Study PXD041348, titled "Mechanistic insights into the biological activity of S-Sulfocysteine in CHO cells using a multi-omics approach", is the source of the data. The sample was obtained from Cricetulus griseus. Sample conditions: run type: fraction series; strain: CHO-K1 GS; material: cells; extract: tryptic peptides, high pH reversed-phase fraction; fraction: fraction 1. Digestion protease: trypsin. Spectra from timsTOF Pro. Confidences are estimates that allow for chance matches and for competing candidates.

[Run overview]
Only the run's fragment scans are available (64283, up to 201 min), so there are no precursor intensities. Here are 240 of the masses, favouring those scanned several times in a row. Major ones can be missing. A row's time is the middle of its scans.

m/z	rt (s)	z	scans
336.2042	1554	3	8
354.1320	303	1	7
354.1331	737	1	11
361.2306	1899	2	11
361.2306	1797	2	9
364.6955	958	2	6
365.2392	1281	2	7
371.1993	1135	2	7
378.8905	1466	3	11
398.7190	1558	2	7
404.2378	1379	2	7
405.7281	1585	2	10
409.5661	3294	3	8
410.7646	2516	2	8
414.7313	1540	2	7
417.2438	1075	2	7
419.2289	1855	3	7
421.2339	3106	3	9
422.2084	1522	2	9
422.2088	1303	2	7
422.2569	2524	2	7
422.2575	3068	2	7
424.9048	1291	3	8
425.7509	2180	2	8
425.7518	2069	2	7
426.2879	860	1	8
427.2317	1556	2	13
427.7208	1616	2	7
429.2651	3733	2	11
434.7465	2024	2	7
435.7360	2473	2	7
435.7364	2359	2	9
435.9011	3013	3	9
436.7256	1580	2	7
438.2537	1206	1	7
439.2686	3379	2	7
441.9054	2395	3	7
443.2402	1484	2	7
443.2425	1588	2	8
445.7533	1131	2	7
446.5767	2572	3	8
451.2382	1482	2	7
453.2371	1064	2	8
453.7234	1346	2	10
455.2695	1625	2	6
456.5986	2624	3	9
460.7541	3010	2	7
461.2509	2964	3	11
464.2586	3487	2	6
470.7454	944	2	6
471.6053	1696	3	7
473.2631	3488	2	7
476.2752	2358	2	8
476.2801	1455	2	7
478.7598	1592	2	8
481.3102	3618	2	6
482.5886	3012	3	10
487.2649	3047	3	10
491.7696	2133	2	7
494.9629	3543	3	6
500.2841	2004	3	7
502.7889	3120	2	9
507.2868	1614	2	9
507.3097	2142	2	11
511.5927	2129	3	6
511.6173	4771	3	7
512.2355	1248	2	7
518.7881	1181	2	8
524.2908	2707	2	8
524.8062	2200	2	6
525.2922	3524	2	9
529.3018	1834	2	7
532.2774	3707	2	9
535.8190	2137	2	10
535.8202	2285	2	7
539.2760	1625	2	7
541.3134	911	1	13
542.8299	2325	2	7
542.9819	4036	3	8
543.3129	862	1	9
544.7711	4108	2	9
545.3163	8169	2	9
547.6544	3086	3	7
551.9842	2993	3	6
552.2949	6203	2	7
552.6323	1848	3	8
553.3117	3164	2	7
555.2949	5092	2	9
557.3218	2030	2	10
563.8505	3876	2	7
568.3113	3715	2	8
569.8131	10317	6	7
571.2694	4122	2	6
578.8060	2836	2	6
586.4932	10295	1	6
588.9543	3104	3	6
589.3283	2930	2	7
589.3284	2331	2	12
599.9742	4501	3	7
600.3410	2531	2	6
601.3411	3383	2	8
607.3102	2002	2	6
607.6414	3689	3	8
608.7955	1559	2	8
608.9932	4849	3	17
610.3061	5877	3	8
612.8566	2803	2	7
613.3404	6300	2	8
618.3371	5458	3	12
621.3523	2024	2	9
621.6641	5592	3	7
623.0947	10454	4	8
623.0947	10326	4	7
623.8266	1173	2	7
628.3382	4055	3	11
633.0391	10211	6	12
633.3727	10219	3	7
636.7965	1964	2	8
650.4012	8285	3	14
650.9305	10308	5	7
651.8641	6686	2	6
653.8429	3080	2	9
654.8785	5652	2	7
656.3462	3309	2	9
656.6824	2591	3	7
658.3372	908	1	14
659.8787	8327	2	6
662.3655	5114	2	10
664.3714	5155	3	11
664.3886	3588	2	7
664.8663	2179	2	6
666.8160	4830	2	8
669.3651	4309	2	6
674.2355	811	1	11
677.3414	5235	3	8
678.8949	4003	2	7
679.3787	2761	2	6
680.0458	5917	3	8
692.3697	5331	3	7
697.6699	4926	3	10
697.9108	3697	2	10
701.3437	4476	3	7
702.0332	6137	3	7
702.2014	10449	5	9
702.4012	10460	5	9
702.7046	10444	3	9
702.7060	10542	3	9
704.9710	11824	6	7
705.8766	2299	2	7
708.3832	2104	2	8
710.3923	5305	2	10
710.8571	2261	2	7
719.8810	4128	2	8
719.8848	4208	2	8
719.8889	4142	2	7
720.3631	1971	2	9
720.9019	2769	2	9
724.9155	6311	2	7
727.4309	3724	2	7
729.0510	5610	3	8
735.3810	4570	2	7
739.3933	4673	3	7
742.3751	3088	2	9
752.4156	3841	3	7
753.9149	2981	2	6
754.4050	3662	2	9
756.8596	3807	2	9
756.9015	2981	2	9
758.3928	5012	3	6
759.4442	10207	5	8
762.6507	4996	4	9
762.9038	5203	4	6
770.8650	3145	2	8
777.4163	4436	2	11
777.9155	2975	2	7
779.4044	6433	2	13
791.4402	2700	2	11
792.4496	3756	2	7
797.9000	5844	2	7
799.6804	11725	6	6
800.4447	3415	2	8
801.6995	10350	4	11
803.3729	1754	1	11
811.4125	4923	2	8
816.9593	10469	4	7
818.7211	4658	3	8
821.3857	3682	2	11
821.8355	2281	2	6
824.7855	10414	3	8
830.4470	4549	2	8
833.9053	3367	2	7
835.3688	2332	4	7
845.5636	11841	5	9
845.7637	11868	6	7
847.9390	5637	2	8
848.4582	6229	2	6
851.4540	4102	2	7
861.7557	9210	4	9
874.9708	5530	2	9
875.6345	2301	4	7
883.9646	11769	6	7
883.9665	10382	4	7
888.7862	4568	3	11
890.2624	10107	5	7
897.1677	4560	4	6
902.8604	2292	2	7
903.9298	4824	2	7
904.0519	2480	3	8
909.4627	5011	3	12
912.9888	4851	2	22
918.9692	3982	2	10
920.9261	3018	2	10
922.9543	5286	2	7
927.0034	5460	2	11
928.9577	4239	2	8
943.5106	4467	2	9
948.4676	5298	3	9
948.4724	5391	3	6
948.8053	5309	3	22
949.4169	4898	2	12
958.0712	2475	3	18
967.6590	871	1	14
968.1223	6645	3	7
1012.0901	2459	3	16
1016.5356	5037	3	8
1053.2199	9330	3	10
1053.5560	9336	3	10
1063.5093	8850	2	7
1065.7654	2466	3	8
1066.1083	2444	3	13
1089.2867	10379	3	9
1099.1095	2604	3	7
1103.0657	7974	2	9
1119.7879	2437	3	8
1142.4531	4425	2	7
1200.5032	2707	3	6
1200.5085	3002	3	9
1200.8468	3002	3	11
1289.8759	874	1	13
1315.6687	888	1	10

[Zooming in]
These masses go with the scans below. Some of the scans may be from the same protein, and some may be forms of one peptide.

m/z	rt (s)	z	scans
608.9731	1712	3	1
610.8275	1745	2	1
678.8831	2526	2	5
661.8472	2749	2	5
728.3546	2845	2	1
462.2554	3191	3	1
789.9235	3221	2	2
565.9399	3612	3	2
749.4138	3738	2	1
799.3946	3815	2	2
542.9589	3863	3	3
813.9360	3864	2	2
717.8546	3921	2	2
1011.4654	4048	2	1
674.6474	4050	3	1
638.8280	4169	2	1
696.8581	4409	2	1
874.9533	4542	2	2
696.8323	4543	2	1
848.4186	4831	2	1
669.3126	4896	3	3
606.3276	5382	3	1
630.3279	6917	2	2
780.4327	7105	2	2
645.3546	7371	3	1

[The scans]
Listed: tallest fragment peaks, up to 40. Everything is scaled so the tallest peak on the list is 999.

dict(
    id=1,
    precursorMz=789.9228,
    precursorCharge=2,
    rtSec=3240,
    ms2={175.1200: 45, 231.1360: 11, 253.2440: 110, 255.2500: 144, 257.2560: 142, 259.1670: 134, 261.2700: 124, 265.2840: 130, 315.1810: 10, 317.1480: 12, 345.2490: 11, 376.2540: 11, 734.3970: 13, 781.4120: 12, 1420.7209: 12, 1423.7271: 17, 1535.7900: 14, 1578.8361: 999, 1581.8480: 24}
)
Peptide candidates:
1. (+304.21)-AASAEQQATIER - 0.90
Protein: Small ribosomal subunit protein uS7m (Mrps7, A0A8C2MSR5)
Assigned peaks:
1578.8361,precursor+
175.1200,y1+
734.3970,b5+
781.4120,precursor-NH3++
376.2540,b1+

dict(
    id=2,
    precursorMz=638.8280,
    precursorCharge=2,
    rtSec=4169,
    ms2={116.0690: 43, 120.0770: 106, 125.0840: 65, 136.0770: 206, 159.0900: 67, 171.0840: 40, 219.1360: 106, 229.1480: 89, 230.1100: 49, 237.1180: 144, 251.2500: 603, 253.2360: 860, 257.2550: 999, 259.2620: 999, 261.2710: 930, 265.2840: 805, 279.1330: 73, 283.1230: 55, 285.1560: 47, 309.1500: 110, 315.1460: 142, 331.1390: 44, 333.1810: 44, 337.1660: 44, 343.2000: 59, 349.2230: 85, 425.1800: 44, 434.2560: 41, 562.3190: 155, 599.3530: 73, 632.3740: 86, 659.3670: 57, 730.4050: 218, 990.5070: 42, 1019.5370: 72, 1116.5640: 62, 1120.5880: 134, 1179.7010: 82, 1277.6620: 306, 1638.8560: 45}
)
Peptide candidates:
1. (+304.21)-EGAPAPGYPN - 0.65
Protein: Mitochondrial import inner membrane translocase subunit Tim17-B isoform X1 (Timm17b, A0A9J7GN11), if the peptide is right
Assigned peaks:
730.4050,b5+
136.0770,imm(Y)
562.3190,b3+
659.3670,b4+
230.1100,y2+
434.2560,b1+

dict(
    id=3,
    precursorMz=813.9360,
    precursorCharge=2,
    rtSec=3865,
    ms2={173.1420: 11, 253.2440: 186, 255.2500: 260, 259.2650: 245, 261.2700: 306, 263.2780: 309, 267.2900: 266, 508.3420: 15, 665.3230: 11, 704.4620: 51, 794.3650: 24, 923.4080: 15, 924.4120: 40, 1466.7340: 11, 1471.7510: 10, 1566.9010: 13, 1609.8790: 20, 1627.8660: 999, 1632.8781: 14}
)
Peptide candidates:
1. (+304.21)-EC(+57.02)AEEPVGK(+304.21) - 0.90
Protein: Golgi apparatus protein 1 (GLG1, Q9Z1E9)
Assigned peaks:
704.4620,y4+
794.3650,b4+
508.3420,y2+
923.4080,b5+
665.3230,b3+

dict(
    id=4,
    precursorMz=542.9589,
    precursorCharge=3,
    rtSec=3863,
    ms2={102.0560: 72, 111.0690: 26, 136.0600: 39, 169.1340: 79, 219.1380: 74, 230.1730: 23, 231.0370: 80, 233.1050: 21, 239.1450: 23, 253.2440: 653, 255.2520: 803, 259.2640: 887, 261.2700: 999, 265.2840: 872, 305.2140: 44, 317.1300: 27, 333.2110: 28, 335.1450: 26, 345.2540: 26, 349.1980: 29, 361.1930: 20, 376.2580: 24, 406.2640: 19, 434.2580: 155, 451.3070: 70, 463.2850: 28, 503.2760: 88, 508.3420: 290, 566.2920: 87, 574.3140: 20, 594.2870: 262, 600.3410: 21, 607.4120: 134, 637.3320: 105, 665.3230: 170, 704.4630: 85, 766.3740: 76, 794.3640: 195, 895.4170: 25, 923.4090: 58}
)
Same neutral mass as scan 3, in a different charge state and at about the same time. Recurring here: scan 3's b3+, b4+, b5+, y2+ and y4+.
Peptide candidates:
1. (+304.21)-EC(+57.02)AEEPVGK(+304.21) - 0.99
Protein: Golgi apparatus protein 1 (GLG1, Q9Z1E9)
Assigned peaks:
508.3420,y2+
594.2870,b2+
794.3640,b4+
665.3230,b3+
434.2580,b1+
607.4120,y3+
637.3320,a3+
566.2920,a2+
704.4630,y4+
766.3740,a4+
102.0560,imm(E)
923.4090,b5+
305.2140,whole tag
895.4170,a5+
406.2640,a1+

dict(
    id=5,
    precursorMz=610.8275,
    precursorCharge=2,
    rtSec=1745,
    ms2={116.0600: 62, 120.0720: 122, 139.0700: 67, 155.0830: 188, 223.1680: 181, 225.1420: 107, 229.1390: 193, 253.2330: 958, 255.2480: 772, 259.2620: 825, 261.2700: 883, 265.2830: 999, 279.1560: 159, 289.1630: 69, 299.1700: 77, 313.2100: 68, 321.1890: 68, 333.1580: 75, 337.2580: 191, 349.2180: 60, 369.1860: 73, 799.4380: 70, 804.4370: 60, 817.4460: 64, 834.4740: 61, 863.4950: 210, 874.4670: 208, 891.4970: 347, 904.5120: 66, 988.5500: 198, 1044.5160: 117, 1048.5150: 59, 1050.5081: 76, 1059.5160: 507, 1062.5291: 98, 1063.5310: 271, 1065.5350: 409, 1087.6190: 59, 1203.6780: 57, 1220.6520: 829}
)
Peptide candidates:
1. (+304.21)-RQTSGGPVD - 0.65
Protein: ATP synthase peripheral stalk subunit F6, mitochondrial (I79_011928, G3HMG7), if the peptide is right
Assigned peaks:
1220.6520,precursor+
891.4970,b6+
874.4670,b6-NH3+
988.5500,b7+
817.4460,b5-NH3+
834.4740,b5+
1087.6190,b8+

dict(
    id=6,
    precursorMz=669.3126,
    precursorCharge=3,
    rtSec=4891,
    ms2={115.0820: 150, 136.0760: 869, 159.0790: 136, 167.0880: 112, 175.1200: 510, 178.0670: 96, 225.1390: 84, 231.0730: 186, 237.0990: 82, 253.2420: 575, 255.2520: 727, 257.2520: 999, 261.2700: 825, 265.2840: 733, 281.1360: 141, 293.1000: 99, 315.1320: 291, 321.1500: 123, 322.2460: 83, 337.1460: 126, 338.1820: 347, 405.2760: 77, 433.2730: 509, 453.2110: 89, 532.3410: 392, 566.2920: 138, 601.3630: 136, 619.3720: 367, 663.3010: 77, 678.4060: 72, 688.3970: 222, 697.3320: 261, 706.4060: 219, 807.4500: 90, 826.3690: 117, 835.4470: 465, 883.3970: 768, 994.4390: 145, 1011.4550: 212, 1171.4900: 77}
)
Peptide candidates:
1. (+304.21)-QVSSEC(+57.02)QGEMLDYR - 0.99
Protein: Golgi apparatus protein 1 (GLG1, Q9Z1E9)
Assigned peaks:
136.0760,imm(Y)
883.3970,y7+
175.1200,y1+
433.2730,b1+
835.4470,b5+
532.3410,b2+
619.3720,b3+
338.1820,y2+
315.1320,internal QGE
697.3320,y5+
688.3970,b4-H2O+
706.4060,b4+
1011.4550,y8+
566.2920,y4+
601.3630,b3-H2O+
826.3690,y6+
807.4500,a5+
453.2110,y3+
405.2760,a1+
1171.4900,y9+
678.4060,a4+

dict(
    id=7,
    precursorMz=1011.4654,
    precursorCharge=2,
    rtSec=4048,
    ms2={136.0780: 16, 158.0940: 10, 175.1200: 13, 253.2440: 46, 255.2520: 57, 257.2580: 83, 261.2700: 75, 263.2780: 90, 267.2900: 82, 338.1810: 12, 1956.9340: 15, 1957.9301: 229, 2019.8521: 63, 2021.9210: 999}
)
Peptide candidates:
1. (+304.21)-QVSSEC(+57.02)QGEM(+15.99)LDYR - 0.60
Protein: Golgi apparatus protein 1 (GLG1, Q9Z1E9), if the peptide is right
Assigned peaks:
2021.9210,precursor+
136.0780,imm(Y)
175.1200,y1+
338.1810,y2+
158.0940,y1-NH3+

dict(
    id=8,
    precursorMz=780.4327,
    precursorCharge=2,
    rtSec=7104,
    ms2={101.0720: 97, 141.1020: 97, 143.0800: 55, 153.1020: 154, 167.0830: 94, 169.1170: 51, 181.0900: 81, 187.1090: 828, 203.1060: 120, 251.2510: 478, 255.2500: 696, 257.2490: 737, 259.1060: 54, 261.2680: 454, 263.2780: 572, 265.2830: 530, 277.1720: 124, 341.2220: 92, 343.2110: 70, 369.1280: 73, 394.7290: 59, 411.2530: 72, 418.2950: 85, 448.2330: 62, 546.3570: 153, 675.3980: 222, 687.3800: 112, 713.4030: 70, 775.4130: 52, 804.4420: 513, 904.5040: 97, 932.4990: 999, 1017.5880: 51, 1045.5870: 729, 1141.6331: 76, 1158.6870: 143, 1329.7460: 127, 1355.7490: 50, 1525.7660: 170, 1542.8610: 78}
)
Peptide candidates:
1. (+304.21)-LQEEQLLNTPA - 0.99
Protein: Xaa-Arg dipeptidase (Pm20d2, A0A3L7I474)
Assigned peaks:
932.4990,b5+
187.1090,y2+
1045.5870,b6+
804.4420,b4+
675.3980,b3+
546.3570,b2+
904.5040,a5+
101.0720,imm(Q)
418.2950,b1+
1141.6331,b7-NH3+
1017.5880,a6+
1355.7490,b9-H2O+

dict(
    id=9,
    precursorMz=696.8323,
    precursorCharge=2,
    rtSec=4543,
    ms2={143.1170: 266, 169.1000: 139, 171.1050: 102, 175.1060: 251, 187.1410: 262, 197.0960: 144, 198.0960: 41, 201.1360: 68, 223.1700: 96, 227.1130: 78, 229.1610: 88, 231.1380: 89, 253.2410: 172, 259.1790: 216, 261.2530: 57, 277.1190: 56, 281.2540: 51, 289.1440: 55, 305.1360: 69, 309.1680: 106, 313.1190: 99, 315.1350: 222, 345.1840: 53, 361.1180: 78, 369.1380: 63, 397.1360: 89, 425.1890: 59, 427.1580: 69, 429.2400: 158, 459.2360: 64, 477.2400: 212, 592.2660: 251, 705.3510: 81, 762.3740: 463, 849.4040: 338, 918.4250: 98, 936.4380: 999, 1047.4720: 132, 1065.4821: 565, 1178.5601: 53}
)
Peptide candidates:
1. (+42.01)-ATLESSGLDSQSR - 0.99
Protein: Polymerase (RNA) I polypeptide E (Polr1e, A0A8C2QDS2)
Assigned peaks:
936.4380,y9+
1065.4821,y10+
762.3740,y7+
849.4040,y8+
592.2660,y5+
477.2400,y4+
1047.4720,y10-H2O+
918.4250,y9-H2O+
705.3510,y6+
459.2360,y4-H2O+
1178.5601,y11+

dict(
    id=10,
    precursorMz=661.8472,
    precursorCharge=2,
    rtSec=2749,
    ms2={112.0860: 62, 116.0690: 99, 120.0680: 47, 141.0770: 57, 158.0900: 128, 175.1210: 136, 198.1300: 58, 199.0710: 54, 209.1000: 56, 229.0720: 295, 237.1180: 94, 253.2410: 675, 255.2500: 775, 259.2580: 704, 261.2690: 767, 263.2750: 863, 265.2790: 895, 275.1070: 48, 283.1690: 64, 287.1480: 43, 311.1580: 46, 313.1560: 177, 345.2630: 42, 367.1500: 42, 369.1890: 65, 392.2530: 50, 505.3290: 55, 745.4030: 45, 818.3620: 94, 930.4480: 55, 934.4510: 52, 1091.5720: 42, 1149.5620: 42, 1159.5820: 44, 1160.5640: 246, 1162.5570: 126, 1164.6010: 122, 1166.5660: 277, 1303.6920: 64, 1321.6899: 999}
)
Peptide candidates:
1. (+304.21)-SLPSNEESR - 0.90
Protein: Polymerase (RNA) I polypeptide E (Polr1e, A0A8C2QDS2)
Assigned peaks:
175.1210,y1+
158.0900,y1-NH3+
818.3620,y7+
112.0860,imm(R-NH3)
505.3290,b2+
392.2530,b1+

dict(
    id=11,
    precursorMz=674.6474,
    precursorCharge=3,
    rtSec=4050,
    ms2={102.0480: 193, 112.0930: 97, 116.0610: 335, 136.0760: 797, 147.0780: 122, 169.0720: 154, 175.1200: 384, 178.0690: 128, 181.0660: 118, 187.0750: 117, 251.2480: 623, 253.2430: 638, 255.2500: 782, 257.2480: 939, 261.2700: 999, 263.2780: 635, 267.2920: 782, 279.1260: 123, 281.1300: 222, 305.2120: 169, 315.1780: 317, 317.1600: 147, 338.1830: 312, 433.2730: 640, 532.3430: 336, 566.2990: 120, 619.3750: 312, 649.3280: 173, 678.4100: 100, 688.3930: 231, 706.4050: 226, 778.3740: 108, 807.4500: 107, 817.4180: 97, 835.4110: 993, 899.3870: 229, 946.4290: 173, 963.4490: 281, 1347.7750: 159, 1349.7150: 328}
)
Against scan 6, the neutral mass is about 16.00 Da heavier. The peaks in common include scan 6's b1+, b2+, b3+, b4+, y1+, y2+ and y4+. Shifted by that mass: scan 6's y7+ to 899.3870.
Peptide candidates:
1. (+304.21)-QVSSEC(+57.02)QGEM(+15.99)LDYR - 0.99
Protein: Golgi apparatus protein 1 (GLG1, Q9Z1E9)
Assigned peaks:
136.0760,imm(Y)
433.2730,b1+
175.1200,y1+
532.3430,b2+
338.1830,y2+
619.3750,b3+
963.4490,y8-CH4SO+
688.3930,b4-H2O+
899.3870,y7+
706.4050,b4+
649.3280,y5-CH4SO+
566.2990,y4+
778.3740,y6-CH4SO+
678.4100,a4+

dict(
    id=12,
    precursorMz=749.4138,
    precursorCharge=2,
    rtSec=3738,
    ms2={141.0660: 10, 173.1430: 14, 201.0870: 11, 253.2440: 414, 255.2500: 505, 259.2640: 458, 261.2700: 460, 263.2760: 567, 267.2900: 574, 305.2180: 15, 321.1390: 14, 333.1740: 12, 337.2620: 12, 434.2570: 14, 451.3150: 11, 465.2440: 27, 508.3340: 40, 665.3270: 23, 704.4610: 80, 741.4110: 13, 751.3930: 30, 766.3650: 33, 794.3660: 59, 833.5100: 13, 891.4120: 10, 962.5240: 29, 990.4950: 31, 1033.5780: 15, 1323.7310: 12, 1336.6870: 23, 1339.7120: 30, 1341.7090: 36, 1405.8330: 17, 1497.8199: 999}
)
Against scan 4, the neutral mass is about 129.04 Da lighter. Recurring here: that scan's y2+ and y4+. Shifted by that mass: scan 4's b2+ to 465.2440 (b1+ here), b4+ to 665.3270 (b3+ here), b5+ to 794.3660 (b4+ here).
Peptide candidates:
1. (+304.21)-C(+57.02)AEEPVGK(+304.21) - 0.80
Protein: Golgi apparatus protein 1 (GLG1, Q9Z1E9), if the peptide is right
Assigned peaks:
1497.8199,precursor+
704.4610,y4+
794.3660,b4+
508.3340,y2+
990.4950,b6+
465.2440,b1+
665.3270,b3+
1033.5780,y7+
833.5100,y5+
451.3150,y1+
891.4120,b5+

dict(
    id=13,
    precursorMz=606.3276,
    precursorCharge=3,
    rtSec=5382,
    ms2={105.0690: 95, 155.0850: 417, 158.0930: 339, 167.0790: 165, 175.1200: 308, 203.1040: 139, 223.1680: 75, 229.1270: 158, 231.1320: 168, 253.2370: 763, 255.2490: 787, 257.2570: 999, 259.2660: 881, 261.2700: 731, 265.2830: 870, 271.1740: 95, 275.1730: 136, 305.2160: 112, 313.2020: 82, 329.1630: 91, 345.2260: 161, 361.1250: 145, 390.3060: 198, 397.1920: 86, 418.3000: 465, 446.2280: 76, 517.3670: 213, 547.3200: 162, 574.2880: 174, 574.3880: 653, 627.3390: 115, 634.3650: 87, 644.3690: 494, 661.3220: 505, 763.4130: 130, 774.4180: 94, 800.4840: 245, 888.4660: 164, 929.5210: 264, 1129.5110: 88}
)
Peptide candidates:
1. (+304.21)-IVGPEENLSQAEAR - 0.99
Protein: Procollagen-lysine,2-oxoglutarate 5-dioxygenase 2 (Plod2, A0A8C2N5H0)
Assigned peaks:
574.3880,b3+
661.3220,y6+
418.3000,b1+
158.0930,y1-NH3+
175.1200,y1+
929.5210,b6+
800.4840,b5+
517.3670,b2+
390.3060,a1+
574.2880,y5+
888.4660,y8+
229.1270,y2-NH3+
305.2160,whole tag
774.4180,y7+
1129.5110,y10-NH3+
446.2280,y4+

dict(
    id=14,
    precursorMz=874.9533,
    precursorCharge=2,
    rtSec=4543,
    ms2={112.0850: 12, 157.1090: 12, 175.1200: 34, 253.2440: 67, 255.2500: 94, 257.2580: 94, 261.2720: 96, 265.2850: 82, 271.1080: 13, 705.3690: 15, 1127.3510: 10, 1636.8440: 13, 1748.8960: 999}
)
Peptide candidates:
1. (+304.21)-EGVDVEQSVPETR - 0.60
Protein: SAM and SH3 domain-containing protein 1 (LOC100763181, A0A9J7JDN0), if the peptide is right
Assigned peaks:
1748.8960,precursor+
175.1200,y1+
705.3690,b4+
157.1090,y1-H2O+

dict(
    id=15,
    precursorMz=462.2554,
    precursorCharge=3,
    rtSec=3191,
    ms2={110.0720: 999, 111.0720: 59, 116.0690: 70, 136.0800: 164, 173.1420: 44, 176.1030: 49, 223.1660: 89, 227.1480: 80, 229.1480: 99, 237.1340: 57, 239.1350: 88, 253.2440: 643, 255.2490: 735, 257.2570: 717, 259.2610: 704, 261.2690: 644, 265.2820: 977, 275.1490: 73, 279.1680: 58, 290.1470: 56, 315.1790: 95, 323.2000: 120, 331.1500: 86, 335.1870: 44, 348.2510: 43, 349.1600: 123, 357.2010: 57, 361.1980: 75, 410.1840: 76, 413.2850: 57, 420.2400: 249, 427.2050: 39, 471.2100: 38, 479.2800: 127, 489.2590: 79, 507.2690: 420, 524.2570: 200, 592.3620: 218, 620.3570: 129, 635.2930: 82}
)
Peptide candidates:
1. (+304.21)-DSLIQPHDR - 0.99
Protein: Inner nuclear membrane protein Man1 (Lemd3, A0A9J7F616)
Assigned peaks:
110.0720,imm(H)
507.2690,b2+
420.2400,b1+
592.3620,a3+
524.2570,y4+
620.3570,b3+
479.2800,a2+
635.2930,y5-NH3+
489.2590,b2-H2O+
290.1470,y2+
427.2050,y3+

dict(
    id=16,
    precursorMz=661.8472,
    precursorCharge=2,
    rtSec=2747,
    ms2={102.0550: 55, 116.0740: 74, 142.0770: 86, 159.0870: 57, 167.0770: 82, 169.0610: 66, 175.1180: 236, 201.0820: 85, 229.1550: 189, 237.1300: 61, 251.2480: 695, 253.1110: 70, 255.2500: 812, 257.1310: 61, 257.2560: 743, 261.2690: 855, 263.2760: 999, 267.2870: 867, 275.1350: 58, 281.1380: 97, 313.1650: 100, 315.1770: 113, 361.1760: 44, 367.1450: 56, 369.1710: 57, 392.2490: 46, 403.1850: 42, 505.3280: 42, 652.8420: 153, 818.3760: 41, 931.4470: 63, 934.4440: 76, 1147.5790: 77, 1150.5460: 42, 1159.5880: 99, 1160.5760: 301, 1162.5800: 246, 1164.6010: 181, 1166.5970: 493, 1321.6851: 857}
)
The same precursor as scan 10 and at about the same time. Shared peaks include scan 10's b1+, b2+, y1+ and y7+.
Peptide candidates:
1. (+304.21)-SLPSNEESR - 0.90
Protein: Polymerase (RNA) I polypeptide E (Polr1e, A0A8C2QDS2)
Assigned peaks:
175.1180,y1+
652.8420,precursor-H2O++
931.4470,y8+
102.0550,imm(E)
392.2490,b1+
505.3280,b2+
818.3760,y7+

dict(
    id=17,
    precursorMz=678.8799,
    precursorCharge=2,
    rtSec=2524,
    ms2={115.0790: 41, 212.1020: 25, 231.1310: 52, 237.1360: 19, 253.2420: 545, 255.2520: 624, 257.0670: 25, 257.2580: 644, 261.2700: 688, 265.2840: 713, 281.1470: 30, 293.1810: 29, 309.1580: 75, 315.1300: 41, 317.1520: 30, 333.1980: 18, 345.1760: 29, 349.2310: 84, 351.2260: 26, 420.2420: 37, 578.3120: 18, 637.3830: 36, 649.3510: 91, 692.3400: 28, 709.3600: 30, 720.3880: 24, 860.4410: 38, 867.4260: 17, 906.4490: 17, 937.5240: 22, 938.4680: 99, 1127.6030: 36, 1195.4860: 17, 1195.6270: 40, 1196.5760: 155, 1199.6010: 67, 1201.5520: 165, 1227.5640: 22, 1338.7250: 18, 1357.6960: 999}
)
Peptide candidates:
1. (+304.21)-DATQGEK(+304.21) - 0.90
Protein: Large neutral amino acids transporter small subunit 4 (Slc43a2, A0A8C2LQ20)
Assigned peaks:
420.2420,b1+
637.3830,y3+
720.3880,b4+
937.5240,y6+
906.4490,b6+
Likely interfering peptide: (+304.21)-DASAPGGPPER [z=2] - b3+ 578.3120, b4+ 649.3510, y7+ 709.3600, b7+ 860.4410, y9+ 867.4260, y10+ 938.4680

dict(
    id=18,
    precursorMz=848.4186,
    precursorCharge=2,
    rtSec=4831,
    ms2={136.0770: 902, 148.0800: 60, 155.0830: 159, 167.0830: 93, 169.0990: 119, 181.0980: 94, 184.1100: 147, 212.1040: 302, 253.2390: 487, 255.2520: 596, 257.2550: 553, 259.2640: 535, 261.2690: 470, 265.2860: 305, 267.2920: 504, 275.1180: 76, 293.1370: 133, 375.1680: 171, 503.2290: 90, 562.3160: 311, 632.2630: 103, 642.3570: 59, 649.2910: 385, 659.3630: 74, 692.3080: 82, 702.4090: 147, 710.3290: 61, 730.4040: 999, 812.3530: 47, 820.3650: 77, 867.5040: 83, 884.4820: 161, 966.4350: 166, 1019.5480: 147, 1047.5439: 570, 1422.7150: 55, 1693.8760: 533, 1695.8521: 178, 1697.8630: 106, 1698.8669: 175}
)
Peptide candidates:
1. (+304.21)-EGAPAPGYPNYQQ - 0.70
Protein: Mitochondrial import inner membrane translocase subunit Tim17-B isoform X1 (Timm17b, A0A9J7GN11), if the peptide is right
Assigned peaks:
730.4040,b5+
136.0770,imm(Y)
1047.5439,b8+
649.2910,y5+
562.3160,b3+
375.1680,internal YPN
966.4350,y8+
884.4820,b7+
1019.5480,a8+
702.4090,a5+
632.2630,y5-NH3+
692.3080,internal PGYPNY
659.3630,b4+
812.3530,y6+

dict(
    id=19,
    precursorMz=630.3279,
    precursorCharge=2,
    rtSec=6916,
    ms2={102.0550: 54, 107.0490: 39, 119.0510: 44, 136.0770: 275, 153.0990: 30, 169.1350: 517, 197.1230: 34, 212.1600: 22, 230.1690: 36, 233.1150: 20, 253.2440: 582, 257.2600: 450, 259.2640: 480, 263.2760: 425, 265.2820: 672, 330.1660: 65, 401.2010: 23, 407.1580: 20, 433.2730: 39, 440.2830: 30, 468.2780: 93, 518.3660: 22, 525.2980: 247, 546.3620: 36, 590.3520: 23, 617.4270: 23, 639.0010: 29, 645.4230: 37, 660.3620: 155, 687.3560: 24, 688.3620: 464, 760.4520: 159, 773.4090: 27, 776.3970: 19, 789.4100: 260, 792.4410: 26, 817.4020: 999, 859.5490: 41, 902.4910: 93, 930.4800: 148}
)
Peptide candidates:
1. (+304.21)-YGYEIPVD - 0.98
Protein: Proteasome subunit alpha type (H671_5g14943, A0A061I019)
Assigned peaks:
817.4020,b4+
688.3620,b3+
136.0770,imm(Y)
789.4100,a4+
525.2980,b2+
660.3620,a3+
930.4800,b5+
902.4910,a5+
468.2780,b1+
330.1660,y3+
102.0550,imm(E)
440.2830,a1+
233.1150,y2+

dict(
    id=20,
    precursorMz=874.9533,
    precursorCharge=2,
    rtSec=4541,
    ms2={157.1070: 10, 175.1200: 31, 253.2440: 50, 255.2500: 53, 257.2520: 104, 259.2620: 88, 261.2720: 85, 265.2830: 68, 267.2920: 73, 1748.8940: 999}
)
Peptide candidates:
1. (+304.21)-EGVDVEQSVPETR - 0.60
Protein: SAM and SH3 domain-containing protein 1 (LOC100763181, A0A9J7JDN0), if the peptide is right
Assigned peaks:
1748.8940,precursor+
175.1200,y1+
157.1070,y1-H2O+

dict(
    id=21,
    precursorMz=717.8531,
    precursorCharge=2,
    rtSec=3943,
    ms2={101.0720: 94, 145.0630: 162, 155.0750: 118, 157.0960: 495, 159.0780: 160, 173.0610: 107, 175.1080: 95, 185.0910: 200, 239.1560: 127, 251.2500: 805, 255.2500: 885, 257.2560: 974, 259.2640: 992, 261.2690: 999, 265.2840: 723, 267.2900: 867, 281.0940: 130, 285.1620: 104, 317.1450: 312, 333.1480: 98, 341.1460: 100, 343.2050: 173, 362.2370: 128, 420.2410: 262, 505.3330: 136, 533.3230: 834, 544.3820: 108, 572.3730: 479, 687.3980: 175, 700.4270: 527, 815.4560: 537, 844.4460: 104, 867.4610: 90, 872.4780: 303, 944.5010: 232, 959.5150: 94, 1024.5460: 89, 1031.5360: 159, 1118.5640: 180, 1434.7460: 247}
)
Peptide candidates:
1. (+304.21)-DIPGQESSPSN - 0.99
Protein: Endonuclease/exonuclease/phosphatase family domain-containing protein 1 (Eepd1, G3HTJ3)
Assigned peaks:
533.3230,b2+
815.4560,b5+
317.1450,y3+
420.2410,b1+
944.5010,b6+
1118.5640,b8+
687.3980,b4+
1031.5360,b7+
505.3330,a2+
101.0720,imm(Q)

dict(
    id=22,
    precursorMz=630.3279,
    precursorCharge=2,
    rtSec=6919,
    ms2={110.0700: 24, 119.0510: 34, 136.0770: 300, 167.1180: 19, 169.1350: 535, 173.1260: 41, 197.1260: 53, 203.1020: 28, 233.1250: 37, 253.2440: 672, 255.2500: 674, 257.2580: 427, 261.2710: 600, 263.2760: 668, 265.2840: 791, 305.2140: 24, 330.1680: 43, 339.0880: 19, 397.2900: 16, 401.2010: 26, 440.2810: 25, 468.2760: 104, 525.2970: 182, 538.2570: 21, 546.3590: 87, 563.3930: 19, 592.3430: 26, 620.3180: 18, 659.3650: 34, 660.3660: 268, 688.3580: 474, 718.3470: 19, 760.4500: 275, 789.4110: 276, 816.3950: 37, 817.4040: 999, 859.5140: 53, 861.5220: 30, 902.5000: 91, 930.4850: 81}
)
The same precursor as scan 19 and at about the same time. The peaks in common include scan 19's b1+, b2+, b3+, b4+, b5+ and y3+.
Peptide candidates:
1. (+304.21)-YGYEIPVD - 0.95
Protein: Proteasome subunit alpha type (H671_5g14943, A0A061I019)
Assigned peaks:
817.4040,b4+
688.3580,b3+
136.0770,imm(Y)
789.4110,a4+
660.3660,a3+
525.2970,b2+
468.2760,b1+
930.4850,b5+
330.1680,y3+
440.2810,a1+
305.2140,whole tag

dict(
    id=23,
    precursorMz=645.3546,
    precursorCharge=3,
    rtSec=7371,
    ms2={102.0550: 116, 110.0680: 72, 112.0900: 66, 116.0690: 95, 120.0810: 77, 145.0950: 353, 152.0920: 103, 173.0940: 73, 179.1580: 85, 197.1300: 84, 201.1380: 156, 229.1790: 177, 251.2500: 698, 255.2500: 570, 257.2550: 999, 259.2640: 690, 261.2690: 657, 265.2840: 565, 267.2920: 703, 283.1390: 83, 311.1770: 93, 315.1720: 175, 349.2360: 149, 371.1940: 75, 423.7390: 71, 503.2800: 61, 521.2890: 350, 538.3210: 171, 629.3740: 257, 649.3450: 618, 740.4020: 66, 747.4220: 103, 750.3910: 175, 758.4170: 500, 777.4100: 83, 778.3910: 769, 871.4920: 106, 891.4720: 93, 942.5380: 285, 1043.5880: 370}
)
Peptide candidates:
1. (+304.21)-SEQEITALEQNVIR - 0.99
Protein: LRRFIP1 (A0A8C2NBE5)
Assigned peaks:
778.3910,b4+
649.3450,b3+
758.4170,y6+
1043.5880,y9+
521.2890,b2+
942.5380,y8+
629.3740,y5+
750.3910,a4+
102.0550,imm(E)
871.4920,y7+
891.4720,b5+
371.1940,internal QEI
740.4020,y6-H2O+
503.2800,b2-H2O+

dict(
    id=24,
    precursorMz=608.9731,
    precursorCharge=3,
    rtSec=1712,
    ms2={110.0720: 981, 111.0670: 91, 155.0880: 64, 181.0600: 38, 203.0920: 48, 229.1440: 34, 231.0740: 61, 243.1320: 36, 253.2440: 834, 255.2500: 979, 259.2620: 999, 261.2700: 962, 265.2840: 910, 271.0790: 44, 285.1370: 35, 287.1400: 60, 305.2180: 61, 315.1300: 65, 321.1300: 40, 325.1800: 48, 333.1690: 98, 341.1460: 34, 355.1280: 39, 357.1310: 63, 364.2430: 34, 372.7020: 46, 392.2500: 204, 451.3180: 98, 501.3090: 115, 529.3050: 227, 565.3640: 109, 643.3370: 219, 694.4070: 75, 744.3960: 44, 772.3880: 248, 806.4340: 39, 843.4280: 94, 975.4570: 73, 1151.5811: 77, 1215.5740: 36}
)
Peptide candidates:
1. (+304.21)-SHNEAC(+57.02)QENK(+304.21) - 0.99
Protein: Inner nuclear membrane protein Man1 (Lemd3, A0A9J7F616)
Assigned peaks:
110.0720,imm(H)
772.3880,b4+
529.3050,b2+
643.3370,b3+
392.2500,b1+
501.3090,a2+
565.3640,y2+
451.3180,y1+
843.4280,b5+
694.4070,y3+
315.1300,internal NEA
744.3960,a4+

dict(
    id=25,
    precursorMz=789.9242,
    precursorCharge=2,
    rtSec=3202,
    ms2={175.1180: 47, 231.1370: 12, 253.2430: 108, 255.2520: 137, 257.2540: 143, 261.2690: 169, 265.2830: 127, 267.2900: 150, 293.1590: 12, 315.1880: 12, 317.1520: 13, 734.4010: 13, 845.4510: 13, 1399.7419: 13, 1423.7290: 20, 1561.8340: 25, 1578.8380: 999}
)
Peptide candidates:
1. (+304.21)-AASAEQQATIER - 0.60
Protein: Small ribosomal subunit protein uS7m (Mrps7, A0A8C2MSR5), if the peptide is right
Assigned peaks:
1578.8380,precursor+
175.1180,y1+
845.4510,y7+
734.4010,b5+

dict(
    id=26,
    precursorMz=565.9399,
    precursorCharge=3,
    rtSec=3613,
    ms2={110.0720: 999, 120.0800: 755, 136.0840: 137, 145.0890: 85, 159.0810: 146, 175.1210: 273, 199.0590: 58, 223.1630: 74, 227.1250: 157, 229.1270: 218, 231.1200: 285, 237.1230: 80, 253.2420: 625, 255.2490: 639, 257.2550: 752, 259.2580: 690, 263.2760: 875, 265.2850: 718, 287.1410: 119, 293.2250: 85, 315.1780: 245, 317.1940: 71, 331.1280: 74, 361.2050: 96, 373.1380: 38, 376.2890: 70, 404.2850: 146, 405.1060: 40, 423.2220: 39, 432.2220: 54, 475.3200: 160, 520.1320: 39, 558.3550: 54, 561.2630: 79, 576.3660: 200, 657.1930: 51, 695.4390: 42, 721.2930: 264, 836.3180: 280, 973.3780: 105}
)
Peptide candidates:
1. (+304.21)-VATFHDC(+57.02)EDAAR - 0.99
Protein: Dolichol-phosphate mannosyltransferase subunit 3 (Dpm3, G3HC54)
Assigned peaks:
110.0720,imm(H)
120.0800,imm(F)
836.3180,y7+
175.1210,y1+
721.2930,y6+
229.1270,y2-NH3+
576.3660,b3+
475.3200,b2+
404.2850,b1+
973.3780,y8+
561.2630,y5+
317.1940,y3+
376.2890,a1+
558.3550,b3-H2O+
432.2220,y4+
405.1060,internal DC(+57.02)E
520.1320,internal DC(+57.02)ED

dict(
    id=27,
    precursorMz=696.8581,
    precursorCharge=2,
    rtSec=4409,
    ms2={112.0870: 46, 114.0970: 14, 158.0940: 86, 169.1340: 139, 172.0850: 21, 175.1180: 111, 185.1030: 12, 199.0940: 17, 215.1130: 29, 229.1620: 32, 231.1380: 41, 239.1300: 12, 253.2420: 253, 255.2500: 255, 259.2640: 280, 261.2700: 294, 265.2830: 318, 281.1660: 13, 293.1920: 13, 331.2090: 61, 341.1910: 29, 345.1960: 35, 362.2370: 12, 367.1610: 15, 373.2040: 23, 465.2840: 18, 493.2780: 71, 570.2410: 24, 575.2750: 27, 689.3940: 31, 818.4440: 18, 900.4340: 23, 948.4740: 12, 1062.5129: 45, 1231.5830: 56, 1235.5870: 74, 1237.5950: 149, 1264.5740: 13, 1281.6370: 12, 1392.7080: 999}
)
Peptide candidates:
1. (+304.21)-GMPVEEDVGR - 0.90
Protein: Aspartate aminotransferase (H671_3g9301, A0A061IAK8)
Assigned peaks:
1392.7080,precursor+
175.1180,y1+
158.0940,y1-NH3+
493.2780,b2+
331.2090,y3+
112.0870,imm(R-NH3)
1062.5129,b7+
689.3940,b4+
215.1130,y2-NH3+
575.2750,y5+
900.4340,y8+
818.4440,b5+
465.2840,a2+
362.2370,b1+

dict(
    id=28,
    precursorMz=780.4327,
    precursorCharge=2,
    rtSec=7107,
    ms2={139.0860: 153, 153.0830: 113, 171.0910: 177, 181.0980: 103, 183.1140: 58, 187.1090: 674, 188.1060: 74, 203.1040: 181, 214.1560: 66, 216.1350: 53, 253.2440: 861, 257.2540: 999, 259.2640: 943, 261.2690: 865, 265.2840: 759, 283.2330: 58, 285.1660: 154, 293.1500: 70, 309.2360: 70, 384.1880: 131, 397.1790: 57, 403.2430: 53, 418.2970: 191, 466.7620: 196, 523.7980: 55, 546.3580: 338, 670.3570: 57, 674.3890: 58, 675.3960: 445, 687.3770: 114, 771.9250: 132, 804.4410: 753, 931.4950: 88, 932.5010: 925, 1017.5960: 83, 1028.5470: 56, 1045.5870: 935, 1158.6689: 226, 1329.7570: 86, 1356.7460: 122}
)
The same precursor as scan 8 and at about the same time. Shared peaks include scan 8's b1+, b2+, b3+, b4+, b5+, b6+ and y2+.
Peptide candidates:
1. (+304.21)-LQEEQLLNTPA - 0.99
Protein: Xaa-Arg dipeptidase (Pm20d2, A0A3L7I474)
Assigned peaks:
1045.5870,b6+
932.5010,b5+
804.4410,b4+
187.1090,y2+
675.3960,b3+
546.3580,b2+
1158.6689,b7+
418.2970,b1+
771.9250,precursor-NH3++
384.1880,y4-H2O+
1356.7460,b9-NH3+
1017.5960,a6+
1028.5470,b6-NH3+

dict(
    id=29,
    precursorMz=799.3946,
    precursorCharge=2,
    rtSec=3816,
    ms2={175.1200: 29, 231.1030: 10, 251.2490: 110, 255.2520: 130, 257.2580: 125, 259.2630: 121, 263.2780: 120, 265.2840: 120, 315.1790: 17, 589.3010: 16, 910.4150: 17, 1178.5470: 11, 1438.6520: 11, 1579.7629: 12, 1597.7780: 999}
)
Peptide candidates:
1. (+304.21)-DMETEVQQSAR - 0.90
Protein: Polymerase (RNA) I polypeptide E (Polr1e, A0A8C2QDS2)
Assigned peaks:
1597.7780,precursor+
175.1200,y1+
315.1790,y3-H2O+
910.4150,b5+
589.3010,y5+
1178.5470,y10+

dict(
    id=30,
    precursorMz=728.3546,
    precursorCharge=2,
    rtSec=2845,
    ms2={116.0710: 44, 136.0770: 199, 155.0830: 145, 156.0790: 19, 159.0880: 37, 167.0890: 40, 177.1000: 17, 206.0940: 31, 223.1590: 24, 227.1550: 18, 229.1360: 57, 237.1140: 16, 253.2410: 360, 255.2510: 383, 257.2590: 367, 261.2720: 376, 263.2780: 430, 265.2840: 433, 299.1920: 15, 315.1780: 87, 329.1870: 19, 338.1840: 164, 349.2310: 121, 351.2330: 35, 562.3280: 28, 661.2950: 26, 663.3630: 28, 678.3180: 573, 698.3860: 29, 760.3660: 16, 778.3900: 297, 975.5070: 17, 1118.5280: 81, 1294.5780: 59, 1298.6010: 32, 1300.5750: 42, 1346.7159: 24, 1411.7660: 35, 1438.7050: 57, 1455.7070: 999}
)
Peptide candidates:
1. (+304.21)-QETDPGADYR - 0.35
Protein: Golgi apparatus protein 1 (GLG1, Q9Z1E9), if the peptide is right
Assigned peaks:
1455.7070,precursor+
678.3180,y6+
778.3900,b4+
136.0770,imm(Y)
338.1840,y2+
1118.5280,b8+
663.3630,b3+
661.2950,y6-NH3+

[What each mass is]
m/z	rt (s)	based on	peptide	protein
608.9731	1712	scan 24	(+304.21)-SHNEAC(+57.02)QENK(+304.21)	Lemd3
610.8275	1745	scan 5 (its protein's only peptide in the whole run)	(+304.21)-RQTSGGPVD (uncertain)	ATP synthase peripheral stalk subunit F6, mitochondrial (G3HMG7), if the peptide is right (rests on one peptide)
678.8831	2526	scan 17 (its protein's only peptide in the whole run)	(+304.21)-DATQGEK(+304.21)	Slc43a2 (rests on one peptide)
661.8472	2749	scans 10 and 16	(+304.21)-SLPSNEESR	Polr1e
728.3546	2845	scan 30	(+304.21)-QETDPGADYR (only a guess)	GLG1, if the peptide is right
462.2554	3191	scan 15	(+304.21)-DSLIQPHDR	Lemd3
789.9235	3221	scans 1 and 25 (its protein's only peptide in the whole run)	(+304.21)-AASAEQQATIER	Mrps7 (rests on one peptide)
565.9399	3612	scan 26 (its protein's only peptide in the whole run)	(+304.21)-VATFHDC(+57.02)EDAAR	Dpm3 (rests on one peptide)
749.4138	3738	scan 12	(+304.21)-C(+57.02)AEEPVGK(+304.21) (uncertain)	GLG1, if the peptide is right
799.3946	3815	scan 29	(+304.21)-DMETEVQQSAR	Polr1e
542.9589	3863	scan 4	(+304.21)-EC(+57.02)AEEPVGK(+304.21)	GLG1
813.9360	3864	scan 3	(+304.21)-EC(+57.02)AEEPVGK(+304.21)	GLG1
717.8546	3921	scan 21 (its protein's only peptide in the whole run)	(+304.21)-DIPGQESSPSN	Eepd1 (rests on one peptide)
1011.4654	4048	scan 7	(+304.21)-QVSSEC(+57.02)QGEM(+15.99)LDYR (uncertain)	GLG1, if the peptide is right
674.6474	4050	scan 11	(+304.21)-QVSSEC(+57.02)QGEM(+15.99)LDYR	GLG1
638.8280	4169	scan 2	(+304.21)-EGAPAPGYPN (uncertain)	Timm17b, if the peptide is right
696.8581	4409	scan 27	(+304.21)-GMPVEEDVGR	Aspartate aminotransferase (A0A061IAK8)
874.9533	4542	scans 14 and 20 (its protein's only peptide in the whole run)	(+304.21)-EGVDVEQSVPETR (uncertain)	SAM and SH3 domain-containing protein 1 (A0A9J7JDN0), if the peptide is right (rests on one peptide)
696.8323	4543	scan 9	(+42.01)-ATLESSGLDSQSR	Polr1e
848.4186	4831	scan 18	(+304.21)-EGAPAPGYPNYQQ (uncertain)	Timm17b, if the peptide is right
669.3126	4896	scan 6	(+304.21)-QVSSEC(+57.02)QGEMLDYR	GLG1
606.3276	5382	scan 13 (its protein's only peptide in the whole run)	(+304.21)-IVGPEENLSQAEAR	Plod2 (rests on one peptide)
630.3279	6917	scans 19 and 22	(+304.21)-YGYEIPVD	Proteasome subunit alpha type (A0A061I019)
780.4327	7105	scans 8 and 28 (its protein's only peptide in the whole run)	(+304.21)-LQEEQLLNTPA	Pm20d2 (rests on one peptide)
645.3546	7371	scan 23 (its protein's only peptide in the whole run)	(+304.21)-SEQEITALEQNVIR	LRRFIP1 (A0A8C2NBE5) (rests on one peptide)

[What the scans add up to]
- Scans 3, 4, 6 and 11: 2 peptides of Golgi apparatus protein 1 (GLG1, Q9Z1E9). These scans cover residues 170-178 and 395-408 of its 1160 residues. Scans 7, 12 and 30 may belong here too.
- Scans 9, 10, 16 and 29: 3 peptides of Polymerase (RNA) I polypeptide E (Polr1e, A0A8C2QDS2). These scans cover residues 2-25 and 315-323 of its 472 residues.
- Scans 15 and 24: 2 peptides of Inner nuclear membrane protein Man1 (Lemd3, A0A9J7F616). These scans cover residues 713-722 and 735-743 of its 945 residues.